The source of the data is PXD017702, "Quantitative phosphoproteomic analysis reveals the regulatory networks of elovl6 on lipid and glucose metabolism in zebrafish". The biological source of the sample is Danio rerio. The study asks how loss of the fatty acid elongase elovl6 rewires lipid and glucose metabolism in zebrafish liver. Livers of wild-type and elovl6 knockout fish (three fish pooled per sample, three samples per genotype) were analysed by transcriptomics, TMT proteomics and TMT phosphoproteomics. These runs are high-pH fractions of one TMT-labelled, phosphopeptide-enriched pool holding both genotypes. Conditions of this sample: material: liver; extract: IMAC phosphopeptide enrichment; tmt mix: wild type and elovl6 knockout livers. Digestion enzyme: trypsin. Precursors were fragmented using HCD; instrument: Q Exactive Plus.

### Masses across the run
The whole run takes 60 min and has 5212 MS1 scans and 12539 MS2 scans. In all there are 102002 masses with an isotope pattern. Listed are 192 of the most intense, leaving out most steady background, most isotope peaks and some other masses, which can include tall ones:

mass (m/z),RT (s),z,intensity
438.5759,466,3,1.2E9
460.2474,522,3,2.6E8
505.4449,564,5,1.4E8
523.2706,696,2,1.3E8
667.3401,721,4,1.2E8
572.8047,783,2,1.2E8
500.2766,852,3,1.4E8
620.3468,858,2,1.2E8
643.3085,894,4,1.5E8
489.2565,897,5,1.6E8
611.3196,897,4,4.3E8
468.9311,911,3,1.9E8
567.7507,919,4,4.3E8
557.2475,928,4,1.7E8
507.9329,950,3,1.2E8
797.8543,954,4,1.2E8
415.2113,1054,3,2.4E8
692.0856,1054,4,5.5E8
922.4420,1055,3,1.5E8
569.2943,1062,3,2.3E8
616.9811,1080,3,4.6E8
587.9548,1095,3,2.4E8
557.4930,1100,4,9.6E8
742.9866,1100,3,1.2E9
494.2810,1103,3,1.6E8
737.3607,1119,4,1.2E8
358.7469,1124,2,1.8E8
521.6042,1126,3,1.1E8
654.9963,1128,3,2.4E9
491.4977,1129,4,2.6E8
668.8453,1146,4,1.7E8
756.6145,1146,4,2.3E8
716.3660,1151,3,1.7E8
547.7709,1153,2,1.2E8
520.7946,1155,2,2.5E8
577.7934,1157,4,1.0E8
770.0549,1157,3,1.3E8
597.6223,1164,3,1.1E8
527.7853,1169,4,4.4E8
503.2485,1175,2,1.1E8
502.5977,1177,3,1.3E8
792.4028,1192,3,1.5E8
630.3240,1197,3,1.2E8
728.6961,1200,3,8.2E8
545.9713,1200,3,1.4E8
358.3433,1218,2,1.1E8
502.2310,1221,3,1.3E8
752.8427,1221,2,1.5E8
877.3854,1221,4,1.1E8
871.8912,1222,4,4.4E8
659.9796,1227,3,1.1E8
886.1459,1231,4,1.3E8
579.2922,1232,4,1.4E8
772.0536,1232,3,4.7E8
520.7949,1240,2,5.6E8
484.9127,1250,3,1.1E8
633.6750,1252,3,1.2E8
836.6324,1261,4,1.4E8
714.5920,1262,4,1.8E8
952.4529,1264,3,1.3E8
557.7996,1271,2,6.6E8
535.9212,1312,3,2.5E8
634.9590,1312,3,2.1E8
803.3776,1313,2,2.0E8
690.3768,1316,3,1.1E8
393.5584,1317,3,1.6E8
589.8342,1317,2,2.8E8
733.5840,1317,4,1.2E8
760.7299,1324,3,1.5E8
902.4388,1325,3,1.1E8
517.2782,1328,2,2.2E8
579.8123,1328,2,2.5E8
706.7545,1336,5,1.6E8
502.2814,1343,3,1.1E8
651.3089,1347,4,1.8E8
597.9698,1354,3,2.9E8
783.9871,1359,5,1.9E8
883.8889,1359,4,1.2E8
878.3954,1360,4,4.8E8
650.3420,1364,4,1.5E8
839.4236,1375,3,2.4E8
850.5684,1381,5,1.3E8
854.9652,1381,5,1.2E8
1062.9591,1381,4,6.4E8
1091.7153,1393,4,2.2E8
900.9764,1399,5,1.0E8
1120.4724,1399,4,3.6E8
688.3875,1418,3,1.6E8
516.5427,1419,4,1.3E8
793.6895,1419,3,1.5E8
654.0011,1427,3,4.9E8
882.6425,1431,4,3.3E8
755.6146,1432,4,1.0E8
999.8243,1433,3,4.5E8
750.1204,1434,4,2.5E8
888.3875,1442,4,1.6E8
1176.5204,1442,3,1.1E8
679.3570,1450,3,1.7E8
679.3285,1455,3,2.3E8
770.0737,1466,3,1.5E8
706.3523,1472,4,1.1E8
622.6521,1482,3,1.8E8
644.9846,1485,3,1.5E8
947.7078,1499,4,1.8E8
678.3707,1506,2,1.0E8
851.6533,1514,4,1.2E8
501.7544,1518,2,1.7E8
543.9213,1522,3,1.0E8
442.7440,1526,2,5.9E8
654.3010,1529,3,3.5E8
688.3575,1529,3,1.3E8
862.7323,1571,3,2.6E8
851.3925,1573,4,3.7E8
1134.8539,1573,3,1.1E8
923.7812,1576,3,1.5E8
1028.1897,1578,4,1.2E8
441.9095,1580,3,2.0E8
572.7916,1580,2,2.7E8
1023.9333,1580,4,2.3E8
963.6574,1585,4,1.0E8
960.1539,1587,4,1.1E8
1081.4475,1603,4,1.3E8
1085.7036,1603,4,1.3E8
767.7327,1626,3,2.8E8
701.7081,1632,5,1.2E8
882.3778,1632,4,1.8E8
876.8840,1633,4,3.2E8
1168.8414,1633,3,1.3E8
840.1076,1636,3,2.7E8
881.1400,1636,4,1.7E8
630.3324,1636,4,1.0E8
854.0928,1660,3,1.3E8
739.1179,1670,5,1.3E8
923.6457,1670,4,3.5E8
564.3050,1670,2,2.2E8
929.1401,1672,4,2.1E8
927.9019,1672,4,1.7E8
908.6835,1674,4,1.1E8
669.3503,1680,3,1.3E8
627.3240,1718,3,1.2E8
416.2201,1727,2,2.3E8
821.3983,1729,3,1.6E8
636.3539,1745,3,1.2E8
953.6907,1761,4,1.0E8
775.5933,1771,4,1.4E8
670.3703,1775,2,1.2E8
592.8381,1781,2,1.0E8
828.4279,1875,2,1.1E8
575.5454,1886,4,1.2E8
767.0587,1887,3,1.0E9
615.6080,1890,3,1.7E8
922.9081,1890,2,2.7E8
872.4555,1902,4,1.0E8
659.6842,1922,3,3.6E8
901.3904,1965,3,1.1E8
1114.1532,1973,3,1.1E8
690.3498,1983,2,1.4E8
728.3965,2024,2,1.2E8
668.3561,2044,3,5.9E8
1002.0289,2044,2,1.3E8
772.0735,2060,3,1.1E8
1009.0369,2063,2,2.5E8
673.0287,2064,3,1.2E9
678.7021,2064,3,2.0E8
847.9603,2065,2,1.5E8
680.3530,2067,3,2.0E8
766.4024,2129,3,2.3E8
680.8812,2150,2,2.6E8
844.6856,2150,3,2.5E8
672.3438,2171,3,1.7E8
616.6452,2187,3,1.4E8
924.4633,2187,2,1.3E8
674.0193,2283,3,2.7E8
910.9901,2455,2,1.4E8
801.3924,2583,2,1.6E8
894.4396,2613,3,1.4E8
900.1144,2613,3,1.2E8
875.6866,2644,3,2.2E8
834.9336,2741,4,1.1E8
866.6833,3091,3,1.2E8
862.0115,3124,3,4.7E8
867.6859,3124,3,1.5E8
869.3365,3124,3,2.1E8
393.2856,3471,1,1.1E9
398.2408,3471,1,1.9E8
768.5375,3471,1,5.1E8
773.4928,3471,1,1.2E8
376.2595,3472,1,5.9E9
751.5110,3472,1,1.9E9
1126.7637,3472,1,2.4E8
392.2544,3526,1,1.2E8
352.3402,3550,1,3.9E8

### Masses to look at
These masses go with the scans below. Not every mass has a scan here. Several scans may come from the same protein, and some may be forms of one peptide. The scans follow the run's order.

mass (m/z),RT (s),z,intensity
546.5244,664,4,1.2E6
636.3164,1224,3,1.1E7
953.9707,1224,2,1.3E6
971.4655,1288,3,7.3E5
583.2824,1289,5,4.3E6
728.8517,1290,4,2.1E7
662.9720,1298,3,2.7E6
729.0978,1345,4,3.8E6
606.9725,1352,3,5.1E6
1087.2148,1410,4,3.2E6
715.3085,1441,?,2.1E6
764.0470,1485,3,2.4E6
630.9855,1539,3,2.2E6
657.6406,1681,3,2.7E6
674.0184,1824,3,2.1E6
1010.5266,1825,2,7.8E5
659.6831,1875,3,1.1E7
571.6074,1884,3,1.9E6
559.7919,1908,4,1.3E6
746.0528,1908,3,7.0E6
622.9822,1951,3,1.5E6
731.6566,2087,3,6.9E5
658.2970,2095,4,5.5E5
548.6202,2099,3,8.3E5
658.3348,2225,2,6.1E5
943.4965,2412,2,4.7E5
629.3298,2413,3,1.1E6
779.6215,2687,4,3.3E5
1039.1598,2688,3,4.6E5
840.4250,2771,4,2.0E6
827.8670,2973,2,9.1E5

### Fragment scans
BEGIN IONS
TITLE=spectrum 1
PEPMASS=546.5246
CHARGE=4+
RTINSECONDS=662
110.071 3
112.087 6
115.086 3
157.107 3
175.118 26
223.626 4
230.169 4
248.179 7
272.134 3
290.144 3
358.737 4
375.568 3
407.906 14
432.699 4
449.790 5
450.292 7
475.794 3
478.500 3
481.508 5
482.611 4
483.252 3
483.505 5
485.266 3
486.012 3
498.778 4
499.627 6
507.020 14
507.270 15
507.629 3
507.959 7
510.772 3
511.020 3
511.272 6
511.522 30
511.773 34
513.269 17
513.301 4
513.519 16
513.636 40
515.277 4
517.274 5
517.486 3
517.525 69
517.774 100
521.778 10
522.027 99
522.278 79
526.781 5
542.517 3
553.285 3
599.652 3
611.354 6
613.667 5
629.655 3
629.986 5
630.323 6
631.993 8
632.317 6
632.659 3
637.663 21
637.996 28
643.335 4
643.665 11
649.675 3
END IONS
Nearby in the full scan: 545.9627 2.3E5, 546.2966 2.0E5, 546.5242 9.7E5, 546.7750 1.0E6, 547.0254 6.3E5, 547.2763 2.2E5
Ranked matches:
- [TMT6plex]-EK[TMT6plex]PHRDYS[Phospho]ADRDR	50%
- [TMT6plex]-EK[TMT6plex]PHRDY[Phospho]SADRDR	10%
- something unlisted	40%
From: Coiled-coil domain-containing protein 50 isoform 1 (ccdc50a, A0AB13A9X1), if the peptide is right
Annotated peaks (best match): 110.071 imm(H); 112.087 imm(R-NH3); 157.107 y1-H2O; 175.118 y1; 223.626 y3²⁺; 230.169 cleaved tag; 272.134 y2-H2O; 290.144 y2; 358.737 b2²⁺; 407.906 b6³⁺; 432.699 y7-H3PO4²⁺; 475.794 b4²⁺; 522.027 precursor-H3PO4⁴⁺; 522.278 precursor-H3PO4⁴⁺+i; 611.354 b6²⁺; 632.317 y5

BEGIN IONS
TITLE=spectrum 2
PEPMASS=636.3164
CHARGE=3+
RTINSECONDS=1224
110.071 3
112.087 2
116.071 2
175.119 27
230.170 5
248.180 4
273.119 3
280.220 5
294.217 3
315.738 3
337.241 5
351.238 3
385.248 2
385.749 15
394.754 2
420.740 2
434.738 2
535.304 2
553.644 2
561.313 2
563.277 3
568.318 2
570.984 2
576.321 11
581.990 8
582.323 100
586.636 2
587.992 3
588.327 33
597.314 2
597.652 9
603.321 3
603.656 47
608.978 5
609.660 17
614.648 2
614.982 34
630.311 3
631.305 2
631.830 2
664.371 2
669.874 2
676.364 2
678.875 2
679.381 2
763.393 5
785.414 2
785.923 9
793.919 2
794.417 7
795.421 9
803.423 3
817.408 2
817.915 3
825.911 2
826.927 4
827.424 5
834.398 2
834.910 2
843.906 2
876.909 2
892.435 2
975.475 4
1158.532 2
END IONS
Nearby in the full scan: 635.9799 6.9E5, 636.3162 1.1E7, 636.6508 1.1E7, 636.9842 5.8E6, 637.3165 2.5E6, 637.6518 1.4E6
Ranked matches:
- [TMT6plex]-K[TMT6plex]NS[Phospho]M[Oxidation]ESISSVDR	99%
From: Protein scribble homolog (scrib, Q4H4B6)
Annotated peaks: 112.087 imm(R-NH3); 175.119 y1; 230.170 cleaved tag; 273.119 y2-NH3; 294.217 b1²⁺; 351.238 b2²⁺; 385.749 b3-H3PO4²⁺; 434.738 b3²⁺; 563.277 y5; 603.656 precursor-H3PO4³⁺; 614.982 precursor-CH4SO³⁺; 630.311 precursor-H2O³⁺; 676.364 y6; 763.393 y7; 892.435 y8; 975.475 y9-CH4SO

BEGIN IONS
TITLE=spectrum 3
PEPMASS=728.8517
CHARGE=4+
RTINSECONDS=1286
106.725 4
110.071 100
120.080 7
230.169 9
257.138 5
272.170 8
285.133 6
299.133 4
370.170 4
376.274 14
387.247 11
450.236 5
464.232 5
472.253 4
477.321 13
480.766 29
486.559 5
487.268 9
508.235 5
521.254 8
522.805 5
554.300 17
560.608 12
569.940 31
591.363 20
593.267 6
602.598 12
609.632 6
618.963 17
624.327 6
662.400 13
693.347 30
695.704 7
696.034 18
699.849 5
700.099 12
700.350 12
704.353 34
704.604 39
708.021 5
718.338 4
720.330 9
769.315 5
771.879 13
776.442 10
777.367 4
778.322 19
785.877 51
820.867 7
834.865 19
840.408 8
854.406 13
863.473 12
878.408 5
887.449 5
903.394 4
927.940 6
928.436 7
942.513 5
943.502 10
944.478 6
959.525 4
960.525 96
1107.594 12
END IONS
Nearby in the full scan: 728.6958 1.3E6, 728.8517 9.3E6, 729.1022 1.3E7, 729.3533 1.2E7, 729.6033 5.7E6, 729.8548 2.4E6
Ranked matches:
- [TMT6plex]-DAAHS[Phospho]PHNSQSNIHFPSNANTK[TMT6plex]	99%
From: Protein scribble homolog (scrib, Q4H4B6)
Annotated peaks: 110.071 imm(H); 120.080 imm(F); 230.169 cleaved tag; 257.138 HF-CO internal; 285.133 HF internal; 299.133 PSN internal; 370.170 PSNA internal; 376.274 y1; 464.232 b7-H3PO4²⁺; 472.253 y7-NH3²⁺; 477.321 y2; 480.766 y7²⁺; 487.268 b3; 521.254 b8-H3PO4²⁺; 554.300 y8²⁺; 591.363 y3; 602.598 b14³⁺; 624.327 b4; 662.400 y4; 693.347 b5-H3PO4; 704.353 precursor-H3PO4⁴⁺; 704.604 precursor-H3PO4⁴⁺+i; 708.021 y17³⁺; 769.315 b12-H2O²⁺; 776.442 y5; 778.322 b12²⁺; 785.877 b13-H3PO4²⁺; 834.865 b13²⁺; 854.406 b14-H3PO4²⁺; 863.473 y6; 887.449 y14²⁺; 903.394 b14²⁺; 927.940 b15-H3PO4²⁺; 928.436 b15-H3PO4²⁺+i; 942.513 y7-H2O; 943.502 y7-NH3; 944.478 y15²⁺; 960.525 y7; 1107.594 y8

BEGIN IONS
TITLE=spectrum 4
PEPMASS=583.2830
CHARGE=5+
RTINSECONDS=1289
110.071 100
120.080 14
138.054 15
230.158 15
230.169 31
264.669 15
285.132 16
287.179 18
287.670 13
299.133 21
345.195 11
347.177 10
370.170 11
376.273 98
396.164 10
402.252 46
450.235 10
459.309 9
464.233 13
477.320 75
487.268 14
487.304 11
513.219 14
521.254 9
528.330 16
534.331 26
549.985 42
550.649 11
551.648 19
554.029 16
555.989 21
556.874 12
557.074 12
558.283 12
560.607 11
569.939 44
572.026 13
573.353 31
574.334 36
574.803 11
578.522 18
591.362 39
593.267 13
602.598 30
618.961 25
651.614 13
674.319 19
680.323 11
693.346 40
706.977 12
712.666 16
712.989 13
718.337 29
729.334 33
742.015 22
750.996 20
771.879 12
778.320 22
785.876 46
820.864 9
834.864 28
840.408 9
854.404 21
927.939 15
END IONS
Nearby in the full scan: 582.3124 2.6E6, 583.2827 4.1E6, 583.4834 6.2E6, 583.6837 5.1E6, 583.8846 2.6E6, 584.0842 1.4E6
Same neutral mass as scan 3, at another charge and at about the same time. The peaks in common include scan 3's b3, b12²⁺, b13²⁺, b14³⁺, y1, y2 and y3.
Ranked matches:
- [TMT6plex]-DAAHS[Phospho]PHNSQSNIHFPSNANTK[TMT6plex]	99%
From: Protein scribble homolog (scrib, Q4H4B6)
Annotated peaks: 110.071 imm(H); 120.080 imm(F); 230.158 y2-H2O²⁺; 230.169 cleaved tag; 285.132 HF internal; 287.179 y3-H2O²⁺; 287.670 y3-NH3²⁺; 299.133 PSN internal; 345.195 b1; 347.177 b5-H3PO4²⁺; 370.170 PSNA internal; 376.273 y1; 396.164 b5²⁺; 459.309 y2-H2O; 464.233 b7-H3PO4²⁺; 477.320 y2; 487.268 b3; 513.219 b7²⁺; 521.254 b8-H3PO4²⁺; 573.353 y3-H2O; 574.334 y3-NH3; 591.362 y3; 602.598 b14³⁺; 651.614 b15³⁺; 693.346 b5-H3PO4; 712.989 b17³⁺; 729.334 b12-H3PO4²⁺; 750.996 b18³⁺; 778.320 b12²⁺; 785.876 b13-H3PO4²⁺; 834.864 b13²⁺; 854.404 b14-H3PO4²⁺; 927.939 b15-H3PO4²⁺

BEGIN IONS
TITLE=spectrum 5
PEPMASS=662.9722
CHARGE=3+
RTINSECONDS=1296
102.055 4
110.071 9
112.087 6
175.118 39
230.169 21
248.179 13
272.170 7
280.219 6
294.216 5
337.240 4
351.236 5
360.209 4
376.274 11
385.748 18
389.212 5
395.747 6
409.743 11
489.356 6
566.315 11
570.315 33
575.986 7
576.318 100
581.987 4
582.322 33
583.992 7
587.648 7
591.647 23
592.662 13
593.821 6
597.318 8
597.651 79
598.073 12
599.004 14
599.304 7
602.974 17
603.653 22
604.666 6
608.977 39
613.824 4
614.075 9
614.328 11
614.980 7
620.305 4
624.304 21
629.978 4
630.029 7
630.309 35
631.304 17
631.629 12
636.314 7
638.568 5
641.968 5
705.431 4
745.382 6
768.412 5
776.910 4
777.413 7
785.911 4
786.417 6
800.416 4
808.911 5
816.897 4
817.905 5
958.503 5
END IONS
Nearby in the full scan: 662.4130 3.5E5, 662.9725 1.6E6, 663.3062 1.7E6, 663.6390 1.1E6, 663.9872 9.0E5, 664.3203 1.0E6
Ranked matches:
- [TMT6plex]-K[TMT6plex]NS[Phospho]M[Oxidation]ES[Phospho]ISSVDR	30%
- [TMT6plex]-K[TMT6plex]NS[Phospho]M[Oxidation]ESISS[Phospho]VDR	30%
- [TMT6plex]-K[TMT6plex]NS[Phospho]M[Oxidation]ESIS[Phospho]SVDR	30%
From: Protein scribble homolog (scrib, Q4H4B6)
Annotated peaks (best match): 102.055 imm(E); 112.087 imm(R-NH3); 175.118 y1; 230.169 cleaved tag; 294.216 b1²⁺; 351.236 b2²⁺; 385.748 b3-H3PO4²⁺; 389.212 y3; 630.309 precursor-H3PO4³⁺; 745.382 y7-H3PO4

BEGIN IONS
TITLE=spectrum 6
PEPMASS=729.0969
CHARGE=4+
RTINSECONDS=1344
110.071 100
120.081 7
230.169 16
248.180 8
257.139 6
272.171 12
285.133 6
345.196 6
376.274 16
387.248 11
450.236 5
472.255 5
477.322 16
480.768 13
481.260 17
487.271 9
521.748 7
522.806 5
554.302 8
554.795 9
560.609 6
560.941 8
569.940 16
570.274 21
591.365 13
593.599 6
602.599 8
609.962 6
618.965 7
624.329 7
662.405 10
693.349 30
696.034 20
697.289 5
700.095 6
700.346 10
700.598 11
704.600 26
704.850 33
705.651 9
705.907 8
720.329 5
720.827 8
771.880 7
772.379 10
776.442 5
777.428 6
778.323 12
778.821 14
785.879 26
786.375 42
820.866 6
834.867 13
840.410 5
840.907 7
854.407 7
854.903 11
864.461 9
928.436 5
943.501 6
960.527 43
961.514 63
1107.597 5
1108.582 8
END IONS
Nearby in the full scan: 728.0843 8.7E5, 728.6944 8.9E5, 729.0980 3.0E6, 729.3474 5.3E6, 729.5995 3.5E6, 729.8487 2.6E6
Against scan 4, the neutral mass is about 0.98 Da heavier. Recurring here: scan 4's b1, b3, b12²⁺, b13²⁺, b14³⁺, y1, y2 and y3.
Ranked matches:
- [TMT6plex]-DAAHS[Phospho]PHNSQSNIHFPSN[Deamidated]ANTK[TMT6plex]	75%
- [TMT6plex]-DAAHS[Phospho]PHN[Deamidated]SQSNIHFPSNANTK[TMT6plex]	10%
- something unlisted	15%
From: Protein scribble homolog (scrib, Q4H4B6)
Annotated peaks (best match): 110.071 imm(H); 120.081 imm(F); 230.169 cleaved tag; 257.139 HF-CO internal; 285.133 HF internal; 345.196 b1; 376.274 y1; 472.255 y7-H2O²⁺; 477.322 y2; 481.260 y7²⁺; 487.271 b3; 554.795 y8²⁺; 591.365 y3; 602.599 b14³⁺; 624.329 b4; 662.405 y4; 693.349 b5-H3PO4; 704.600 precursor-H3PO4⁴⁺; 704.850 precursor-H3PO4⁴⁺+i; 777.428 y5; 778.323 b12²⁺; 778.821 b12²⁺+i; 785.879 b13-H3PO4²⁺; 786.375 b13-H3PO4²⁺+i; 834.867 b13²⁺; 854.407 b14-H3PO4²⁺; 854.903 b14-H3PO4²⁺+i; 864.461 y6; 943.501 y7-H2O; 961.514 y7; 1108.582 y8

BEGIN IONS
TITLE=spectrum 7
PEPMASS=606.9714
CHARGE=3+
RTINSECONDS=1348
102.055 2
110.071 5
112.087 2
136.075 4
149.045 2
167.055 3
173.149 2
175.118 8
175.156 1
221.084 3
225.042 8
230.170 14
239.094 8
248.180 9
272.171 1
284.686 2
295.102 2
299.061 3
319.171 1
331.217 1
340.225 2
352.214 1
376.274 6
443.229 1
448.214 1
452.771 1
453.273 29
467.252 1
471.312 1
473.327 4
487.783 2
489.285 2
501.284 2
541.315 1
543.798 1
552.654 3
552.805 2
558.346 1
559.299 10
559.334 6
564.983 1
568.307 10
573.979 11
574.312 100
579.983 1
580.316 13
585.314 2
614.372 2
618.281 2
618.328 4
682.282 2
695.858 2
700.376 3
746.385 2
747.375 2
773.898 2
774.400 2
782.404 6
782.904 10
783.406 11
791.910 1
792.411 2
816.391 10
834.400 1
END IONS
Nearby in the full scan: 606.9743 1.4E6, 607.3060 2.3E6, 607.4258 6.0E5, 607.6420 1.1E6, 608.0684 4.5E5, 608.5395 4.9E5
Ranked matches:
- [TMT6plex]-TGTEES[Phospho]PEK[TMT6plex]FR	99%
From: Microtubule-associated protein 1S (map1sa, A0A8M9PDQ3)
Annotated peaks: 102.055 imm(E); 112.087 imm(R-NH3); 175.118 y1; 230.170 cleaved tag; 331.217 b1; 340.225 y3²⁺; 453.273 y5²⁺; 487.783 y6-H3PO4²⁺; 489.285 b3; 574.312 precursor-H3PO4³⁺; 618.328 b4; 695.858 y10-H3PO4²⁺; 700.376 b9-H3PO4²⁺; 747.375 b5; 816.391 b6-H3PO4

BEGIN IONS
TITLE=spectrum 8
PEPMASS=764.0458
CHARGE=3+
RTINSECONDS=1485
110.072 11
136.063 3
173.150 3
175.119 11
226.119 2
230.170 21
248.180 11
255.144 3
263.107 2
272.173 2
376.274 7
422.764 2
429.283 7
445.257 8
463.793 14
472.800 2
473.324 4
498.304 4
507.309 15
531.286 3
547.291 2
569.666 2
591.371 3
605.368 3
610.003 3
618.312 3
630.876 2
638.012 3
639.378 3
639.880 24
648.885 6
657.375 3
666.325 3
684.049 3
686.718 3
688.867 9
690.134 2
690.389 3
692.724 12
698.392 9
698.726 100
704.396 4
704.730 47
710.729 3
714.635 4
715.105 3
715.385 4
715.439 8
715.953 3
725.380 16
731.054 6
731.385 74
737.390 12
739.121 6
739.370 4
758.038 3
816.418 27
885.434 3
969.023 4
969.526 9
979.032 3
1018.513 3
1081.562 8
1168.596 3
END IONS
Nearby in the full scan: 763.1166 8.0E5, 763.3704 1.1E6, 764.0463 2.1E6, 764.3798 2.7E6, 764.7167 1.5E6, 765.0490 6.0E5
Ranked matches:
- [TMT6plex]-GGGVK[TMT6plex]S[Phospho]SPVS[Phospho]PTSTTGPR	75%
- [TMT6plex]-GGGVK[TMT6plex]SS[Phospho]PVS[Phospho]PTSTTGPR	25%
From: Cingulin-like protein 1 (cgnl1, A0ACD6B6F8)
Annotated peaks (best match): 175.119 y1; 230.170 cleaved tag; 255.144 y2-NH3; 272.173 y2; 429.283 b5²⁺; 463.793 b6-H3PO4²⁺; 507.309 b7-H3PO4²⁺; 531.286 y5; 547.291 b7-H2O²⁺; 605.368 b9-H3PO4²⁺; 618.312 y6; 688.867 b10-H3PO4²⁺; 731.385 precursor-H3PO4³⁺; 737.390 b11-H3PO4²⁺; 758.038 precursor-H2O³⁺; 816.418 y8; 885.434 y9-H3PO4; 1081.562 y11-H3PO4; 1168.596 y12-H3PO4

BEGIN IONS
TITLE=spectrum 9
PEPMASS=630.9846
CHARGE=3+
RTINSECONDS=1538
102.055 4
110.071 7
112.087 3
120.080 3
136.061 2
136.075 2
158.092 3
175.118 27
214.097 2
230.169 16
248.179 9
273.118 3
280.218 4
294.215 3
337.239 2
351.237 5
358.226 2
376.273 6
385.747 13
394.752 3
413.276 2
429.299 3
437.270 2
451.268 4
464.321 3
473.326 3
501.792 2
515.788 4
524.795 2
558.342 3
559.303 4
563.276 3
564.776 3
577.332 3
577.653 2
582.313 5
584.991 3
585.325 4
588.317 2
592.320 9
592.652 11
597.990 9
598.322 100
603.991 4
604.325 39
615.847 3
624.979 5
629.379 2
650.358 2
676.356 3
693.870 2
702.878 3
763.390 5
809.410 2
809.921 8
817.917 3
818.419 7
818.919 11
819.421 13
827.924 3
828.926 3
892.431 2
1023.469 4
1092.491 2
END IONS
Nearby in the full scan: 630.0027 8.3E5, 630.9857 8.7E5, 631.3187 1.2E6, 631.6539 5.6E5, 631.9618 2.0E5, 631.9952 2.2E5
Relative to scan 2, this peptide measures about 16.00 Da lighter. The peaks in common include scan 2's b1²⁺, b2²⁺, y1, y5, y6, y7 and y8.
Ranked matches:
- [TMT6plex]-K[TMT6plex]NS[Phospho]MESISSVDR	99%
From: Protein scribble homolog (scrib, Q4H4B6)
Annotated peaks: 102.055 imm(E); 112.087 imm(R-NH3); 158.092 y1-NH3; 175.118 y1; 230.169 cleaved tag; 273.118 y2-NH3; 294.215 b1²⁺; 351.237 b2²⁺; 385.747 b3-H3PO4²⁺; 451.268 b4-H3PO4²⁺; 515.788 b5-H3PO4²⁺; 559.303 b6-H3PO4²⁺; 563.276 y5; 564.776 b5²⁺; 598.322 precursor-H3PO4³⁺; 615.847 b7-H3PO4²⁺; 624.979 precursor-H2O³⁺; 676.356 y6; 702.878 b9-H3PO4²⁺; 763.390 y7; 809.921 b11-H3PO4²⁺; 892.431 y8; 1023.469 y9; 1092.491 y10-H3PO4

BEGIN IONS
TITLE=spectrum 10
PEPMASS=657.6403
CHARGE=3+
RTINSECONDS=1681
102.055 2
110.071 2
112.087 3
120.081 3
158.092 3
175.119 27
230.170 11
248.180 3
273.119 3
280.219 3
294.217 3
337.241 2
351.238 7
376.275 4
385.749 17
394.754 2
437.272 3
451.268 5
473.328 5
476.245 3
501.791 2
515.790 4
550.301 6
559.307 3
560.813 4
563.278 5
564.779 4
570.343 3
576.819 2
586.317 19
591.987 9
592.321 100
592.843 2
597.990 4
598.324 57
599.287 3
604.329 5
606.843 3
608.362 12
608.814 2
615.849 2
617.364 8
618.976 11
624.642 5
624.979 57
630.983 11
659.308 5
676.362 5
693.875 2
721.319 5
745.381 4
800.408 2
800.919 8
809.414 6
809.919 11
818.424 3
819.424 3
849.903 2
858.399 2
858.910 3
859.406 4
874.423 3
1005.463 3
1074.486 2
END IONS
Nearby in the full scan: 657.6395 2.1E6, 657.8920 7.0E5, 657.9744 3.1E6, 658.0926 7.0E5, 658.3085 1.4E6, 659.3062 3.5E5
Relative to scan 9, this peptide measures about 79.97 Da heavier. Recurring here: that scan's b1²⁺, b2²⁺, b5²⁺, y1, y5 and y6.
Ranked matches:
- [TMT6plex]-K[TMT6plex]NS[Phospho]MES[Phospho]ISSVDR	99%
From: Protein scribble homolog (scrib, Q4H4B6)
Annotated peaks: 102.055 imm(E); 112.087 imm(R-NH3); 158.092 y1-NH3; 175.119 y1; 230.170 cleaved tag; 273.119 y2-NH3; 294.217 b1²⁺; 351.238 b2²⁺; 385.749 b3-H3PO4²⁺; 451.268 b4-H3PO4²⁺; 476.245 y4; 515.790 b5-H3PO4²⁺; 563.278 y5; 564.779 b5²⁺; 599.287 b6-H3PO4²⁺; 624.979 precursor-H3PO4³⁺; 676.362 y6; 745.381 y7-H3PO4; 849.903 b11-H3PO4²⁺; 874.423 y8-H3PO4; 1005.463 y9-H3PO4

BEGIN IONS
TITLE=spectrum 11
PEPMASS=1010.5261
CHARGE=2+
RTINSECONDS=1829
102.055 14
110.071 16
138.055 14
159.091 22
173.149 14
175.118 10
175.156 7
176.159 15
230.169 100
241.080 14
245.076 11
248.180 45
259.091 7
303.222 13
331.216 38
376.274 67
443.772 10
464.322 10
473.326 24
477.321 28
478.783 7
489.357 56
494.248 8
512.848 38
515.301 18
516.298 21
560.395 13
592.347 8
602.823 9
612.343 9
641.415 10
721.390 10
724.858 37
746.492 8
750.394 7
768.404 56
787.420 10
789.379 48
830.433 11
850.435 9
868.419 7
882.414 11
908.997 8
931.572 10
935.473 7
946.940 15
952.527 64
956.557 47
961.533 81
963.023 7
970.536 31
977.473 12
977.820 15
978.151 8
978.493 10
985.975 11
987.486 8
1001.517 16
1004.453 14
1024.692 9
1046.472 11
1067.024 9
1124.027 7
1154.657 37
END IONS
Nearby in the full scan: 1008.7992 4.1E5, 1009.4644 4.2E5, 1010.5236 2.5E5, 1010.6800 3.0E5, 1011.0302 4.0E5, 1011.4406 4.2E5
Ranked matches:
- [TMT6plex]-TPSPSS[Phospho]PTPPASDIK[TMT6plex]	60%
- [TMT6plex]-TPSPS[Phospho]SPTPPASDIK[TMT6plex]	40%
From: Krueppel-like factor 15 (klf15, Q4KMF2)
Annotated peaks (best match): 230.169 cleaved tag; 303.222 a1; 331.216 b1; 376.274 y1; 478.783 y7²⁺; 489.357 y2; 515.301 b3; 612.343 y10-H3PO4²⁺; 768.404 b6-H3PO4; 956.557 y7; 961.533 precursor-H3PO4²⁺; 1001.517 precursor-H2O²⁺; 1046.472 b8-H2O; 1154.657 y9

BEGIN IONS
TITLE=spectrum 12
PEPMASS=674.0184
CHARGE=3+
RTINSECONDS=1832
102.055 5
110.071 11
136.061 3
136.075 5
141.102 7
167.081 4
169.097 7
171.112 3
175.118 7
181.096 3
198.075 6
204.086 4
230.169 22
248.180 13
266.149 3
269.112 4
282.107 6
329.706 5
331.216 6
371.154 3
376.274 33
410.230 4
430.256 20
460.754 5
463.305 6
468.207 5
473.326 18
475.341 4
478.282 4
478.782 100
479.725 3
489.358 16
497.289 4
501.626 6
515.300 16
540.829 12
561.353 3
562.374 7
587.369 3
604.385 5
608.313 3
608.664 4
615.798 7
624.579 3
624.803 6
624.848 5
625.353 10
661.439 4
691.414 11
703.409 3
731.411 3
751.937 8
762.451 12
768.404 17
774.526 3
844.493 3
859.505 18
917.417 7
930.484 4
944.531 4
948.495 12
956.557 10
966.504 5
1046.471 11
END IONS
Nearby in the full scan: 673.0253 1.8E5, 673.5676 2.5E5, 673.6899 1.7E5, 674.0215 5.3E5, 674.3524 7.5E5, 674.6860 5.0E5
Ranked matches:
- [TMT6plex]-TPSPSS[Phospho]PTPPASDIK[TMT6plex]	75%
- [TMT6plex]-TPSPS[Phospho]SPTPPASDIK[TMT6plex]	20%
From: Krueppel-like factor 15 (klf15, Q4KMF2)
Annotated peaks (best match): 141.102 PA-CO internal; 169.097 PA internal; 230.169 cleaved tag; 266.149 PPA internal; 331.216 b1; 371.154 PASD internal; 376.274 y1; 430.256 y6²⁺; 468.207 PPASD internal; 478.782 y7²⁺; 489.358 y2; 497.289 b3-H2O; 515.300 b3; 604.385 y3; 691.414 y4; 762.451 y5; 768.404 b6-H3PO4; 859.505 y6; 956.557 y7; 966.504 b8-H3PO4; 1046.471 b8-H2O

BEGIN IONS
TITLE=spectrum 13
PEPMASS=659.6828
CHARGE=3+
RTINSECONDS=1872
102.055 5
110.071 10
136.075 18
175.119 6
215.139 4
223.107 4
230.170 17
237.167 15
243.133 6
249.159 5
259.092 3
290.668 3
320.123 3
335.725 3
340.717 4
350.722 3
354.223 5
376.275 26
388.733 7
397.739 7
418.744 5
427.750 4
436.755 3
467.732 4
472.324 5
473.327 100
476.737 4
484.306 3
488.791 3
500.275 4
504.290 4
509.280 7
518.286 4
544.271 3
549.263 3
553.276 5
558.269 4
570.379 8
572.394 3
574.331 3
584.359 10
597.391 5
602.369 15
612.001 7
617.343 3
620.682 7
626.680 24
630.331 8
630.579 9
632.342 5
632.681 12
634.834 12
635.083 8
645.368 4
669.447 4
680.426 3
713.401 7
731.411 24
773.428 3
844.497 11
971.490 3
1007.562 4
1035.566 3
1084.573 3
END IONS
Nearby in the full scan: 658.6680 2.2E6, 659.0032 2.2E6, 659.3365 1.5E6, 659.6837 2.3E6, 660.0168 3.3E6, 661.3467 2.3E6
Ranked matches: no peptide assigned

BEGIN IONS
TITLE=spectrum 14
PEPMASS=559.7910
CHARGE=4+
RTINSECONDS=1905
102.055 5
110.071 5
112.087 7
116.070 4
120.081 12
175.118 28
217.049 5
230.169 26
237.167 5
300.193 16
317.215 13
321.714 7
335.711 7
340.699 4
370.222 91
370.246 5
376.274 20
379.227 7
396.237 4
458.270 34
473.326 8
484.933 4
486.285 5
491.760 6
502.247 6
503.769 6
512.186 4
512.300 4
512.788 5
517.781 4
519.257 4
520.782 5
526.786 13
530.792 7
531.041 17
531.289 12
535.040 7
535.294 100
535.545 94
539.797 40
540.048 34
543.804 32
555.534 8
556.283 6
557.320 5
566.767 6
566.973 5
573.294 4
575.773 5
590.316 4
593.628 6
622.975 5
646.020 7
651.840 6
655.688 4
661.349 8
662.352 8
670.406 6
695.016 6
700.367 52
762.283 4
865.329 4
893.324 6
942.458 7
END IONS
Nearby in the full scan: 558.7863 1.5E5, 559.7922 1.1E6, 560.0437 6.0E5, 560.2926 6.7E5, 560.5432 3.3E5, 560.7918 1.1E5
Ranked matches:
- [TMT6plex]-VNRAS[Phospho]PSEPFRIDSPVR	99%
From: Protein scribble homolog (scrib, Q4H4B6)
Annotated peaks: 102.055 imm(E); 112.087 imm(R-NH3); 120.081 imm(F); 175.118 y1; 230.169 cleaved tag; 300.193 b3²⁺; 335.711 b4²⁺; 370.222 b5-H3PO4²⁺; 458.270 y4; 502.247 b7-H2O²⁺; 526.786 b8-H3PO4²⁺; 535.294 precursor-H3PO4⁴⁺; 535.545 precursor-H3PO4⁴⁺+i; 543.804 y9²⁺; 555.534 precursor-NH3⁴⁺; 566.767 b8-H2O²⁺; 573.294 y5; 575.773 b8²⁺; 593.628 b13³⁺; 651.840 y11²⁺; 700.367 y12²⁺

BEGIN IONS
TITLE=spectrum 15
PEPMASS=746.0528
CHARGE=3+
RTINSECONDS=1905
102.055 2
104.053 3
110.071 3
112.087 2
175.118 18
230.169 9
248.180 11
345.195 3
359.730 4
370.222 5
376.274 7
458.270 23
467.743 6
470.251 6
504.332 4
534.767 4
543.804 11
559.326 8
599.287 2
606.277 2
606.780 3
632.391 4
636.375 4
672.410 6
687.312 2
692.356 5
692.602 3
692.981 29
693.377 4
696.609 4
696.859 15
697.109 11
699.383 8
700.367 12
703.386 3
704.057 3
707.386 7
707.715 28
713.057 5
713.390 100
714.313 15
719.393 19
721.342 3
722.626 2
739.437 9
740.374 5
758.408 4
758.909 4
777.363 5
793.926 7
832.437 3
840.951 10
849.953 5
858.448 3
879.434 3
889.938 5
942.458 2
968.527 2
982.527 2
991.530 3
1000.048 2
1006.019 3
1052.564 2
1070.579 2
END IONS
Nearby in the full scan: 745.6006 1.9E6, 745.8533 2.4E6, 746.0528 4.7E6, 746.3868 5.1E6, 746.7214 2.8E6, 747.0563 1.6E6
Same neutral mass as scan 14, in a different charge state and at about the same time. Shared peaks include scan 14's y1, y4, y9²⁺ and y12²⁺.
Ranked matches:
- [TMT6plex]-VNRAS[Phospho]PSEPFRIDSPVR	90%
From: Protein scribble homolog (scrib, Q4H4B6)
Annotated peaks: 102.055 imm(E); 112.087 imm(R-NH3); 175.118 y1; 230.169 cleaved tag; 370.222 b5-H3PO4²⁺; 458.270 y4; 543.804 y9²⁺; 700.367 y12²⁺; 713.390 precursor-H3PO4³⁺; 739.437 b5-H3PO4; 740.374 precursor-NH3³⁺; 840.951 b13-H3PO4²⁺; 889.938 b13²⁺; 982.527 b16-H3PO4²⁺; 1052.564 b8-H3PO4

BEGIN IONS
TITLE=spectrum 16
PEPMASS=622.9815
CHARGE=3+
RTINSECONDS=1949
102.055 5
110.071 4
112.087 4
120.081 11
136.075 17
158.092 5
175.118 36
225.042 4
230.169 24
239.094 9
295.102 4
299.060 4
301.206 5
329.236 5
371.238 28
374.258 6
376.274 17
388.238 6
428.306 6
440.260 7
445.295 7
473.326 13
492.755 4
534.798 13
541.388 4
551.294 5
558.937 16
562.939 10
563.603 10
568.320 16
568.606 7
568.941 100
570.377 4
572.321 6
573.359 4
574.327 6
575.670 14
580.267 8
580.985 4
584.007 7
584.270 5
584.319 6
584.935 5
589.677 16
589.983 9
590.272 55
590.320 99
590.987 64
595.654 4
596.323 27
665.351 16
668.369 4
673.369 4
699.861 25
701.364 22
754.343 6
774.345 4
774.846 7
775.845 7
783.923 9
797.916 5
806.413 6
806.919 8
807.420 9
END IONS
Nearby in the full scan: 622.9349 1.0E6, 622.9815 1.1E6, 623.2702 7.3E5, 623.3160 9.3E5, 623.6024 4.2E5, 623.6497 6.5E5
Ranked matches:
- [TMT6plex]-ASPSEPFRIDS[Phospho]PVR	99%
From: Protein scribble homolog (scrib, Q4H4B6)
Annotated peaks: 102.055 imm(E); 112.087 imm(R-NH3); 120.081 imm(F); 158.092 y1-NH3; 175.118 y1; 230.169 cleaved tag; 301.206 b1; 371.238 y3; 388.238 b2; 440.260 y4-H3PO4; 534.798 y9-H3PO4²⁺; 551.294 b8²⁺; 572.321 b4; 590.320 precursor-H3PO4³⁺; 665.351 b10²⁺; 668.369 y6-H3PO4; 673.369 a5; 699.861 b11-H3PO4²⁺; 701.364 b5; 797.916 b13-H3PO4²⁺

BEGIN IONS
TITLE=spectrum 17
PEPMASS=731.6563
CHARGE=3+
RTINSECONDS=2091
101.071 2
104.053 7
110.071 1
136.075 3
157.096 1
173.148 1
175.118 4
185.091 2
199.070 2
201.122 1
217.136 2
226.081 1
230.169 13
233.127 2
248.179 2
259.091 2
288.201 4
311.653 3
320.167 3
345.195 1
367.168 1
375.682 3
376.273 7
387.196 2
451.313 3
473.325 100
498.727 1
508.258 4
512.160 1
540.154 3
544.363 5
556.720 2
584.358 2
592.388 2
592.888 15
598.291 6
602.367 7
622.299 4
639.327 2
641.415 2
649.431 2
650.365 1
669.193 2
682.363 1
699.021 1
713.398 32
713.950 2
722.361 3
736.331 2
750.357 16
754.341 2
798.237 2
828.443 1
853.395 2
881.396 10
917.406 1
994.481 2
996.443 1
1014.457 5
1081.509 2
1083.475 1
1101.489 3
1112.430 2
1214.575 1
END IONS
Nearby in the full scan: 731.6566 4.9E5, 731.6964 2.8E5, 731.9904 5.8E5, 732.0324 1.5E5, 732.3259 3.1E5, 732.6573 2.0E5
Ranked matches:
- [TMT6plex]-DYNQMISPYSS[Phospho]PNPDR	80%
- [TMT6plex]-DYNQMISPYS[Phospho]SPNPDR	20%
From: Coiled-coil domain-containing protein 50 isoform 1 (ccdc50a, A0AB13A9X1)
Annotated peaks (best match): 101.071 imm(Q); 104.053 imm(M); 136.075 imm(Y); 175.118 y1; 230.169 cleaved tag; 345.195 b1; 387.196 y3; 508.258 b2; 556.720 y9²⁺; 598.291 y5; 622.299 b3; 722.361 a4; 750.357 b4; 754.341 y7-H3PO4; 881.396 b5; 917.406 y8-H3PO4; 994.481 b6; 1014.457 y9-H3PO4; 1081.509 b7; 1101.489 y10-H3PO4; 1112.430 y9; 1214.575 y11-H3PO4

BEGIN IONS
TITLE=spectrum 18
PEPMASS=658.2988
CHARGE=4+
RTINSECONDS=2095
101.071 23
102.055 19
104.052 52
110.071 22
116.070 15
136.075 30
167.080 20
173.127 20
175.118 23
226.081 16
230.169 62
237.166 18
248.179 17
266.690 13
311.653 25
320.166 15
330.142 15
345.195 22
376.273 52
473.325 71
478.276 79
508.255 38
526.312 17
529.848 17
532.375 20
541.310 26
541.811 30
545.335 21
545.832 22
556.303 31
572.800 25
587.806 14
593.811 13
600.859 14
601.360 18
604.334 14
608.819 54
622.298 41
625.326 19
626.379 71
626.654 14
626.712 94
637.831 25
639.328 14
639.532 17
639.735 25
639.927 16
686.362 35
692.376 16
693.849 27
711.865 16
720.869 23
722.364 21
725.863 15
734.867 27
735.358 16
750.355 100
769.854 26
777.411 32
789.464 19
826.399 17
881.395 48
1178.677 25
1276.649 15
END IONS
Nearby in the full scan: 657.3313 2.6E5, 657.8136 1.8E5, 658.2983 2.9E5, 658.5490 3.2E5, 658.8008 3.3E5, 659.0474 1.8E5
Ranked matches:
- [TMT6plex]-DYNQMIS[Phospho]PYSS[Phospho]PNPDRK[TMT6plex]	70%
- [TMT6plex]-DYNQMIS[Phospho]PYS[Phospho]SPNPDRK[TMT6plex]	25%
From: Coiled-coil domain-containing protein 50 isoform 1 (ccdc50a, A0AB13A9X1)
Annotated peaks (best match): 101.071 imm(Q); 104.052 imm(M); 136.075 imm(Y); 230.169 cleaved tag; 266.690 y2²⁺; 345.195 b1; 376.273 y1; 478.276 y6²⁺; 508.255 b2; 532.375 y2; 556.303 y8-H3PO4²⁺; 622.298 b3; 637.831 y9-H3PO4²⁺; 686.362 y10-H3PO4²⁺; 722.364 a4; 750.355 b4; 769.854 y11-H3PO4²⁺; 826.399 y12-H3PO4²⁺; 881.395 b5

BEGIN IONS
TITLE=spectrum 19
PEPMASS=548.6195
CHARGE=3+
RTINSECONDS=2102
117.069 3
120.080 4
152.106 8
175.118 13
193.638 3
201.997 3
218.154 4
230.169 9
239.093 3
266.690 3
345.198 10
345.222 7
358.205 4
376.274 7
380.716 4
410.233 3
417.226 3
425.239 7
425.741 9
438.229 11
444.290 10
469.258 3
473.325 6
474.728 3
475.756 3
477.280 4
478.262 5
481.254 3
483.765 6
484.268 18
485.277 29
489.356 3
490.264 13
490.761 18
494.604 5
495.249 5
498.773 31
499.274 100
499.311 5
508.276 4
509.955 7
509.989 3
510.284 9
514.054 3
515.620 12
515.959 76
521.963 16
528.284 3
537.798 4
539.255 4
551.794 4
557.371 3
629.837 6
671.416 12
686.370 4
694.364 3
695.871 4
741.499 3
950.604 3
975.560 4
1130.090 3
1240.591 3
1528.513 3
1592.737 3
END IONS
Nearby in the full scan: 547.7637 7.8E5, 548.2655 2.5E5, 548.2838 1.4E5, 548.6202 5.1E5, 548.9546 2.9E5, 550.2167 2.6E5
Ranked matches:
- [TMT6plex]-RSFS[Phospho]ADNLVGIR	75%
- [TMT6plex]-RS[Phospho]FSADNLVGIR	20%
From: Cyclin-Y-like protein 1 (ccnyl1, Q08CI4)
Annotated peaks (best match): 120.080 imm(F); 175.118 y1; 193.638 b1²⁺; 230.169 cleaved tag; 345.198 b4-H3PO4²⁺; 345.222 y3; 380.716 b5-H3PO4²⁺; 438.229 b6-H3PO4²⁺; 444.290 y4; 495.249 b7-H3PO4²⁺; 515.959 precursor-H3PO4³⁺; 551.794 b8-H3PO4²⁺; 557.371 y5; 629.837 b10-H3PO4²⁺; 671.416 y6

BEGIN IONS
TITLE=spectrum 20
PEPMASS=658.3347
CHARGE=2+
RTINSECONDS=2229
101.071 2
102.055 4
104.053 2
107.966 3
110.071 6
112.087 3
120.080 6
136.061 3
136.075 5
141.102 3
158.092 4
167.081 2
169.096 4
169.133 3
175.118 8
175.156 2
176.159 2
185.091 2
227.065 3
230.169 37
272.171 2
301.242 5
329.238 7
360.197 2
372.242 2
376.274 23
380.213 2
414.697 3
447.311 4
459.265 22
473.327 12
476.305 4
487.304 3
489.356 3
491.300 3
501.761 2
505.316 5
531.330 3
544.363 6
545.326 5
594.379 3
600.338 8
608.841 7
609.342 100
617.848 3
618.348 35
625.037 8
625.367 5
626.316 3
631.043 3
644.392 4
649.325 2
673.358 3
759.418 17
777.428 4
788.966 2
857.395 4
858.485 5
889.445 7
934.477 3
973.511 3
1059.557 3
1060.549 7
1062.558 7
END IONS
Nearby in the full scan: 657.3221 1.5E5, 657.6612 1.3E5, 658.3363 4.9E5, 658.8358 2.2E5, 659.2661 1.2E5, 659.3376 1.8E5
Ranked matches:
- [TMT6plex]-VFS[Phospho]VDVQGR	99%
From: Mitochondrial amidoxime-reducing component 1 (mtarc1, Q58EJ9)
Annotated peaks: 101.071 imm(Q); 112.087 imm(R-NH3); 120.080 imm(F); 158.092 y1-NH3; 175.118 y1; 230.169 cleaved tag; 301.242 a1; 329.238 b1; 360.197 y3; 459.265 y4; 476.305 b2; 545.326 b3-H3PO4; 609.342 precursor-H3PO4²⁺; 644.392 b4-H3PO4; 649.325 precursor-H2O²⁺; 673.358 y6; 759.418 b5-H3PO4; 857.395 b5; 858.485 b6-H3PO4; 889.445 y8-H3PO4

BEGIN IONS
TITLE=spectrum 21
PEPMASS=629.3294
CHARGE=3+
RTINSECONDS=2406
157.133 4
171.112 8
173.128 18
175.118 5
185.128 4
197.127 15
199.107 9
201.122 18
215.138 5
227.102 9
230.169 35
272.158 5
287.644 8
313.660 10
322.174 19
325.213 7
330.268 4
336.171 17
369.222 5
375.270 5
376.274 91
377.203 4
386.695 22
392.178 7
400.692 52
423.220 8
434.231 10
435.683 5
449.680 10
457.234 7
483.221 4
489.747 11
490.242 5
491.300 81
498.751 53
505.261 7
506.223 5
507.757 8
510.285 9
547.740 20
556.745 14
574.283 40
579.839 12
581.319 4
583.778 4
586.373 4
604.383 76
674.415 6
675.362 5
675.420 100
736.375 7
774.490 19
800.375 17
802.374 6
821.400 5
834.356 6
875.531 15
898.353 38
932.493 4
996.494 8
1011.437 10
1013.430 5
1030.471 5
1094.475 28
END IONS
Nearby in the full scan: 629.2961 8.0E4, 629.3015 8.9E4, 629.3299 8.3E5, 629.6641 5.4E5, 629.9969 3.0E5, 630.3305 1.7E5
Ranked matches:
- [TMT6plex]-M[Oxidation]QS[Phospho]PELTVALDK[TMT6plex]	99%
From: Protein scribble homolog (scrib, Q4H4B6)
Annotated peaks: 157.133 AL-CO internal; 171.112 VA internal; 173.128 TV-CO internal; 185.128 AL internal; 197.127 LT-H2O internal; 199.107 PE-CO internal; 201.122 TV internal; 215.138 LT internal; 227.102 PE internal; 230.169 cleaved tag; 272.158 TVA internal; 376.274 y1; 377.203 b1; 491.300 y2; 505.261 b2; 574.283 b3-H3PO4; 586.373 y3-H2O; 604.383 y3; 675.420 y4; 774.490 y5; 800.375 b5-H3PO4; 834.356 b5-CH4SO; 875.531 y6; 898.353 b5; 1011.437 b6; 1094.475 b7-H2O

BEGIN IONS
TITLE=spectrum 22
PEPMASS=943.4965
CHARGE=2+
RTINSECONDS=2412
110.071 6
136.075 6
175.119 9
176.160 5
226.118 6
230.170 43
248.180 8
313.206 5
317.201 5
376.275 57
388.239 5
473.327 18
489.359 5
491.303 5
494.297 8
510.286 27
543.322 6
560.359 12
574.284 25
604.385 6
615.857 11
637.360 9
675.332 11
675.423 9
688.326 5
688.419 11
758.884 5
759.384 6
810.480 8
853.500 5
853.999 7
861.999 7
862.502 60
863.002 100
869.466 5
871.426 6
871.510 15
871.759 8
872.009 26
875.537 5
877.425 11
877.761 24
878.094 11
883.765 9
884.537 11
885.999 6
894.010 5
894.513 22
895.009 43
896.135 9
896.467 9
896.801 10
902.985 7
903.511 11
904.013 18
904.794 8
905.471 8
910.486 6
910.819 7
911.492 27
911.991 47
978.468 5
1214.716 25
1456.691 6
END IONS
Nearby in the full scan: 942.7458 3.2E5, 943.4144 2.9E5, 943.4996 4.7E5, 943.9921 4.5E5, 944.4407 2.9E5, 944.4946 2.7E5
The same neutral mass as scan 21, at another charge and at about the same time. The peaks in common include that scan's y1, y2, y3, y4 and y6.
Ranked matches:
- [TMT6plex]-M[Oxidation]QS[Phospho]PELTVALDK[TMT6plex]	90%
From: Protein scribble homolog (scrib, Q4H4B6)
Annotated peaks: 230.170 cleaved tag; 376.275 y1; 491.303 y2; 574.284 b3-H3PO4; 604.385 y3; 675.423 y4; 875.537 y6; 911.492 precursor-CH4SO²⁺; 911.991 precursor-CH4SO²⁺+i; 1214.716 y9

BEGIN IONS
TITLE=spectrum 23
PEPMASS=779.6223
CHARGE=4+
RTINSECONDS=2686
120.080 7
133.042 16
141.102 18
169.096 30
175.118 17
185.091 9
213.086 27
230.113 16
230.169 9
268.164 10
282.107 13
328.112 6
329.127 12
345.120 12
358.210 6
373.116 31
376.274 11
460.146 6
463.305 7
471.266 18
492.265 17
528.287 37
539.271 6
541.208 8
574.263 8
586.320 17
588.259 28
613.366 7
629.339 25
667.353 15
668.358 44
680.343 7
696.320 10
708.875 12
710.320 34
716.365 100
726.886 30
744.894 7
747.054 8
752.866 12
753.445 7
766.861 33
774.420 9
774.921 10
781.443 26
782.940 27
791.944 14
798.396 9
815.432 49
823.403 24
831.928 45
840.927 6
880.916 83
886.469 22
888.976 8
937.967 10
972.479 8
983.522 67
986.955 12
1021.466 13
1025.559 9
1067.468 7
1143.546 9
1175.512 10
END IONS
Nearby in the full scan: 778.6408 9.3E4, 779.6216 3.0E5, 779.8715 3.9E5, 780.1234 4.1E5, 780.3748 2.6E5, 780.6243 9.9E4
Ranked matches:
- [TMT6plex]-ERRS[Phospho]S[Phospho]GLPFLLDPDC[Carbamidomethyl]PAVSTGPAQR	99%
From: Protein scribble homolog (scrib, Q4H4B6)
Annotated peaks: 120.080 imm(F); 133.042 imm(C(cam)); 141.102 PA-CO internal; 169.096 PA internal; 175.118 y1; 185.091 DP-CO internal; 213.086 DP internal; 230.169 cleaved tag; 268.164 GLP internal; 328.112 DPD internal; 329.127 C[Carbamidomethyl]PA internal; 358.210 LPF internal; 373.116 PDC[Carbamidomethyl] internal; 471.266 y4; 492.265 y10²⁺; 528.287 y5; 539.271 b7-H3PO4²⁺; 541.208 PDC[Carbamidomethyl]PA internal; 586.320 PFLLD internal; 588.259 b7²⁺; 629.339 y6; 710.320 b9²⁺; 716.365 y7; 766.861 b10²⁺; 774.420 b11-H3PO4²⁺; 774.921 b11-H3PO4²⁺+i; 815.432 y8; 823.403 b11²⁺; 831.928 b12-H3PO4²⁺; 880.916 b12²⁺; 886.469 y9; 937.967 b14-H3PO4²⁺; 983.522 y10; 986.955 b14²⁺; 1143.546 y11; 1175.512 b7

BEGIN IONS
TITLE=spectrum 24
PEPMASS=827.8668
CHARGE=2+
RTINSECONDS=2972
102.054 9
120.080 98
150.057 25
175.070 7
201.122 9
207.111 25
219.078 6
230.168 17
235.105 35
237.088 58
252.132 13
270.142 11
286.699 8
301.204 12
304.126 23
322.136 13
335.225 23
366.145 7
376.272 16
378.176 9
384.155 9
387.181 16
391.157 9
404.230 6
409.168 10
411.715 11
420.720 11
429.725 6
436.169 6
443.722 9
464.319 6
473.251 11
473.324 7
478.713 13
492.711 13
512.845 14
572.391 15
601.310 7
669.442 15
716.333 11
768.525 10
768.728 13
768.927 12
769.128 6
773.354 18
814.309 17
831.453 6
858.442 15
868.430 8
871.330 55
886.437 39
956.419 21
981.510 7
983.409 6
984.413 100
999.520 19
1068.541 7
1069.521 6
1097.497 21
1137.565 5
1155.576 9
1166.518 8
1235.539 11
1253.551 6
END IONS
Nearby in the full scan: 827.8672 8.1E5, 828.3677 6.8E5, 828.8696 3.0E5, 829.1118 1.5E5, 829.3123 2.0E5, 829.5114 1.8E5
Ranked matches:
- [TMT6plex]-SSS[Phospho]QDGIISSFSM	95%
From: Cingulin-like protein 1 (cgnl1, A0ACD6B6F8)
Annotated peaks: 120.080 imm(F); 150.057 y1; 175.070 SS internal; 201.122 IS internal; 207.111 SF-CO internal; 219.078 y2-H2O; 230.168 cleaved tag; 235.105 SF internal; 237.088 y2; 304.126 SSF-H2O internal; 322.136 SSF internal; 366.145 y3-H2O; 384.155 y3; 404.230 b2; 409.168 SSFS internal; 473.251 b3-H3PO4; 601.310 b4-H3PO4; 716.333 b5-H3PO4; 773.354 b6-H3PO4; 814.309 b5; 871.330 b6; 886.437 b7-H3PO4; 956.419 a7; 984.413 b7; 999.520 b8-H3PO4; 1097.497 b8; 1166.518 b9-H2O; 1253.551 b10-H2O

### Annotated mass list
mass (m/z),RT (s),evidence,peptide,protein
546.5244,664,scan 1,[TMT6plex]-EK[TMT6plex]PHRDYS[Phospho]ADRDR (uncertain),"ccdc50a, if the peptide is right"
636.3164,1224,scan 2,[TMT6plex]-K[TMT6plex]NS[Phospho]M[Oxidation]ESISSVDR,scrib
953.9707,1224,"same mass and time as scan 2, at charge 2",[TMT6plex]-K[TMT6plex]NS[Phospho]M[Oxidation]ESISSVDR,scrib
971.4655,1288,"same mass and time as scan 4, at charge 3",[TMT6plex]-DAAHS[Phospho]PHNSQSNIHFPSNANTK[TMT6plex],scrib
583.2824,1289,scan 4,[TMT6plex]-DAAHS[Phospho]PHNSQSNIHFPSNANTK[TMT6plex],scrib
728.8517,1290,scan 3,[TMT6plex]-DAAHS[Phospho]PHNSQSNIHFPSNANTK[TMT6plex],scrib
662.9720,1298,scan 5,[TMT6plex]-K[TMT6plex]NS[Phospho]M[Oxidation]ES[Phospho]ISSVDR (site uncertain),scrib
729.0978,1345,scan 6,[TMT6plex]-DAAHS[Phospho]PHNSQSNIHFPSN[Deamidated]ANTK[TMT6plex] (uncertain),scrib
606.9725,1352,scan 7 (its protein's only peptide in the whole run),[TMT6plex]-TGTEES[Phospho]PEK[TMT6plex]FR,map1sa (rests on one peptide)
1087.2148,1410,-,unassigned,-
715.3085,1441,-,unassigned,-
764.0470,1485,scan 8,[TMT6plex]-GGGVK[TMT6plex]S[Phospho]SPVS[Phospho]PTSTTGPR (site uncertain),cgnl1
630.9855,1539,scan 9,[TMT6plex]-K[TMT6plex]NS[Phospho]MESISSVDR,scrib
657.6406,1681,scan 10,[TMT6plex]-K[TMT6plex]NS[Phospho]MES[Phospho]ISSVDR,scrib
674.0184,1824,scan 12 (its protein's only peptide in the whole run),[TMT6plex]-TPSPSS[Phospho]PTPPASDIK[TMT6plex] (site uncertain),klf15 (rests on one peptide)
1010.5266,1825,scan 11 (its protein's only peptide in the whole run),[TMT6plex]-TPSPSS[Phospho]PTPPASDIK[TMT6plex] (site uncertain),klf15 (rests on one peptide)
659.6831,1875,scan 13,unassigned,-
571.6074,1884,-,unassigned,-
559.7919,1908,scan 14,[TMT6plex]-VNRAS[Phospho]PSEPFRIDSPVR,scrib
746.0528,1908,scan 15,[TMT6plex]-VNRAS[Phospho]PSEPFRIDSPVR,scrib
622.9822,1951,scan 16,[TMT6plex]-ASPSEPFRIDS[Phospho]PVR,scrib
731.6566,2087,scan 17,[TMT6plex]-DYNQMISPYSS[Phospho]PNPDR (site uncertain),ccdc50a
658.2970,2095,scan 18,[TMT6plex]-DYNQMIS[Phospho]PYSS[Phospho]PNPDRK[TMT6plex] (site uncertain),ccdc50a
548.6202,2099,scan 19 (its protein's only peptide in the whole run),[TMT6plex]-RSFS[Phospho]ADNLVGIR (site uncertain),ccnyl1 (rests on one peptide)
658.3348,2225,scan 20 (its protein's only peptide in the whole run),[TMT6plex]-VFS[Phospho]VDVQGR,mtarc1 (rests on one peptide)
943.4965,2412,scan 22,[TMT6plex]-M[Oxidation]QS[Phospho]PELTVALDK[TMT6plex],scrib
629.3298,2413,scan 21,[TMT6plex]-M[Oxidation]QS[Phospho]PELTVALDK[TMT6plex],scrib
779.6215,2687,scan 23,[TMT6plex]-ERRS[Phospho]S[Phospho]GLPFLLDPDC[Carbamidomethyl]PAVSTGPAQR,scrib
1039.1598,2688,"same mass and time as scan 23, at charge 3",[TMT6plex]-ERRS[Phospho]S[Phospho]GLPFLLDPDC[Carbamidomethyl]PAVSTGPAQR,scrib
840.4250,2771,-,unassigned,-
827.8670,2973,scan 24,[TMT6plex]-SSS[Phospho]QDGIISSFSM,cgnl1

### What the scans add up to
- Scans 2, 3, 4, 5, 6, 9, 10, 14, 15, 16, 21, 22 and 23: 6 peptides of Protein scribble homolog (scrib, Q4H4B6). These scans cover residues 841-865, 1219-1230, 1286-1324 and 1573-1584 of its 1724 residues.
- Scans 8 and 24: 2 peptides of Cingulin-like protein 1 (cgnl1, A0ACD6B6F8). These scans cover residues 433-450 and 1295-1307 of its 1307 residues.
- Scans 17 and 18: 2 peptides of Coiled-coil domain-containing protein 50 isoform 1 (ccdc50a, A0AB13A9X1). These scans cover residues 171-187 of its 581 residues. Scan 1 may belong here too.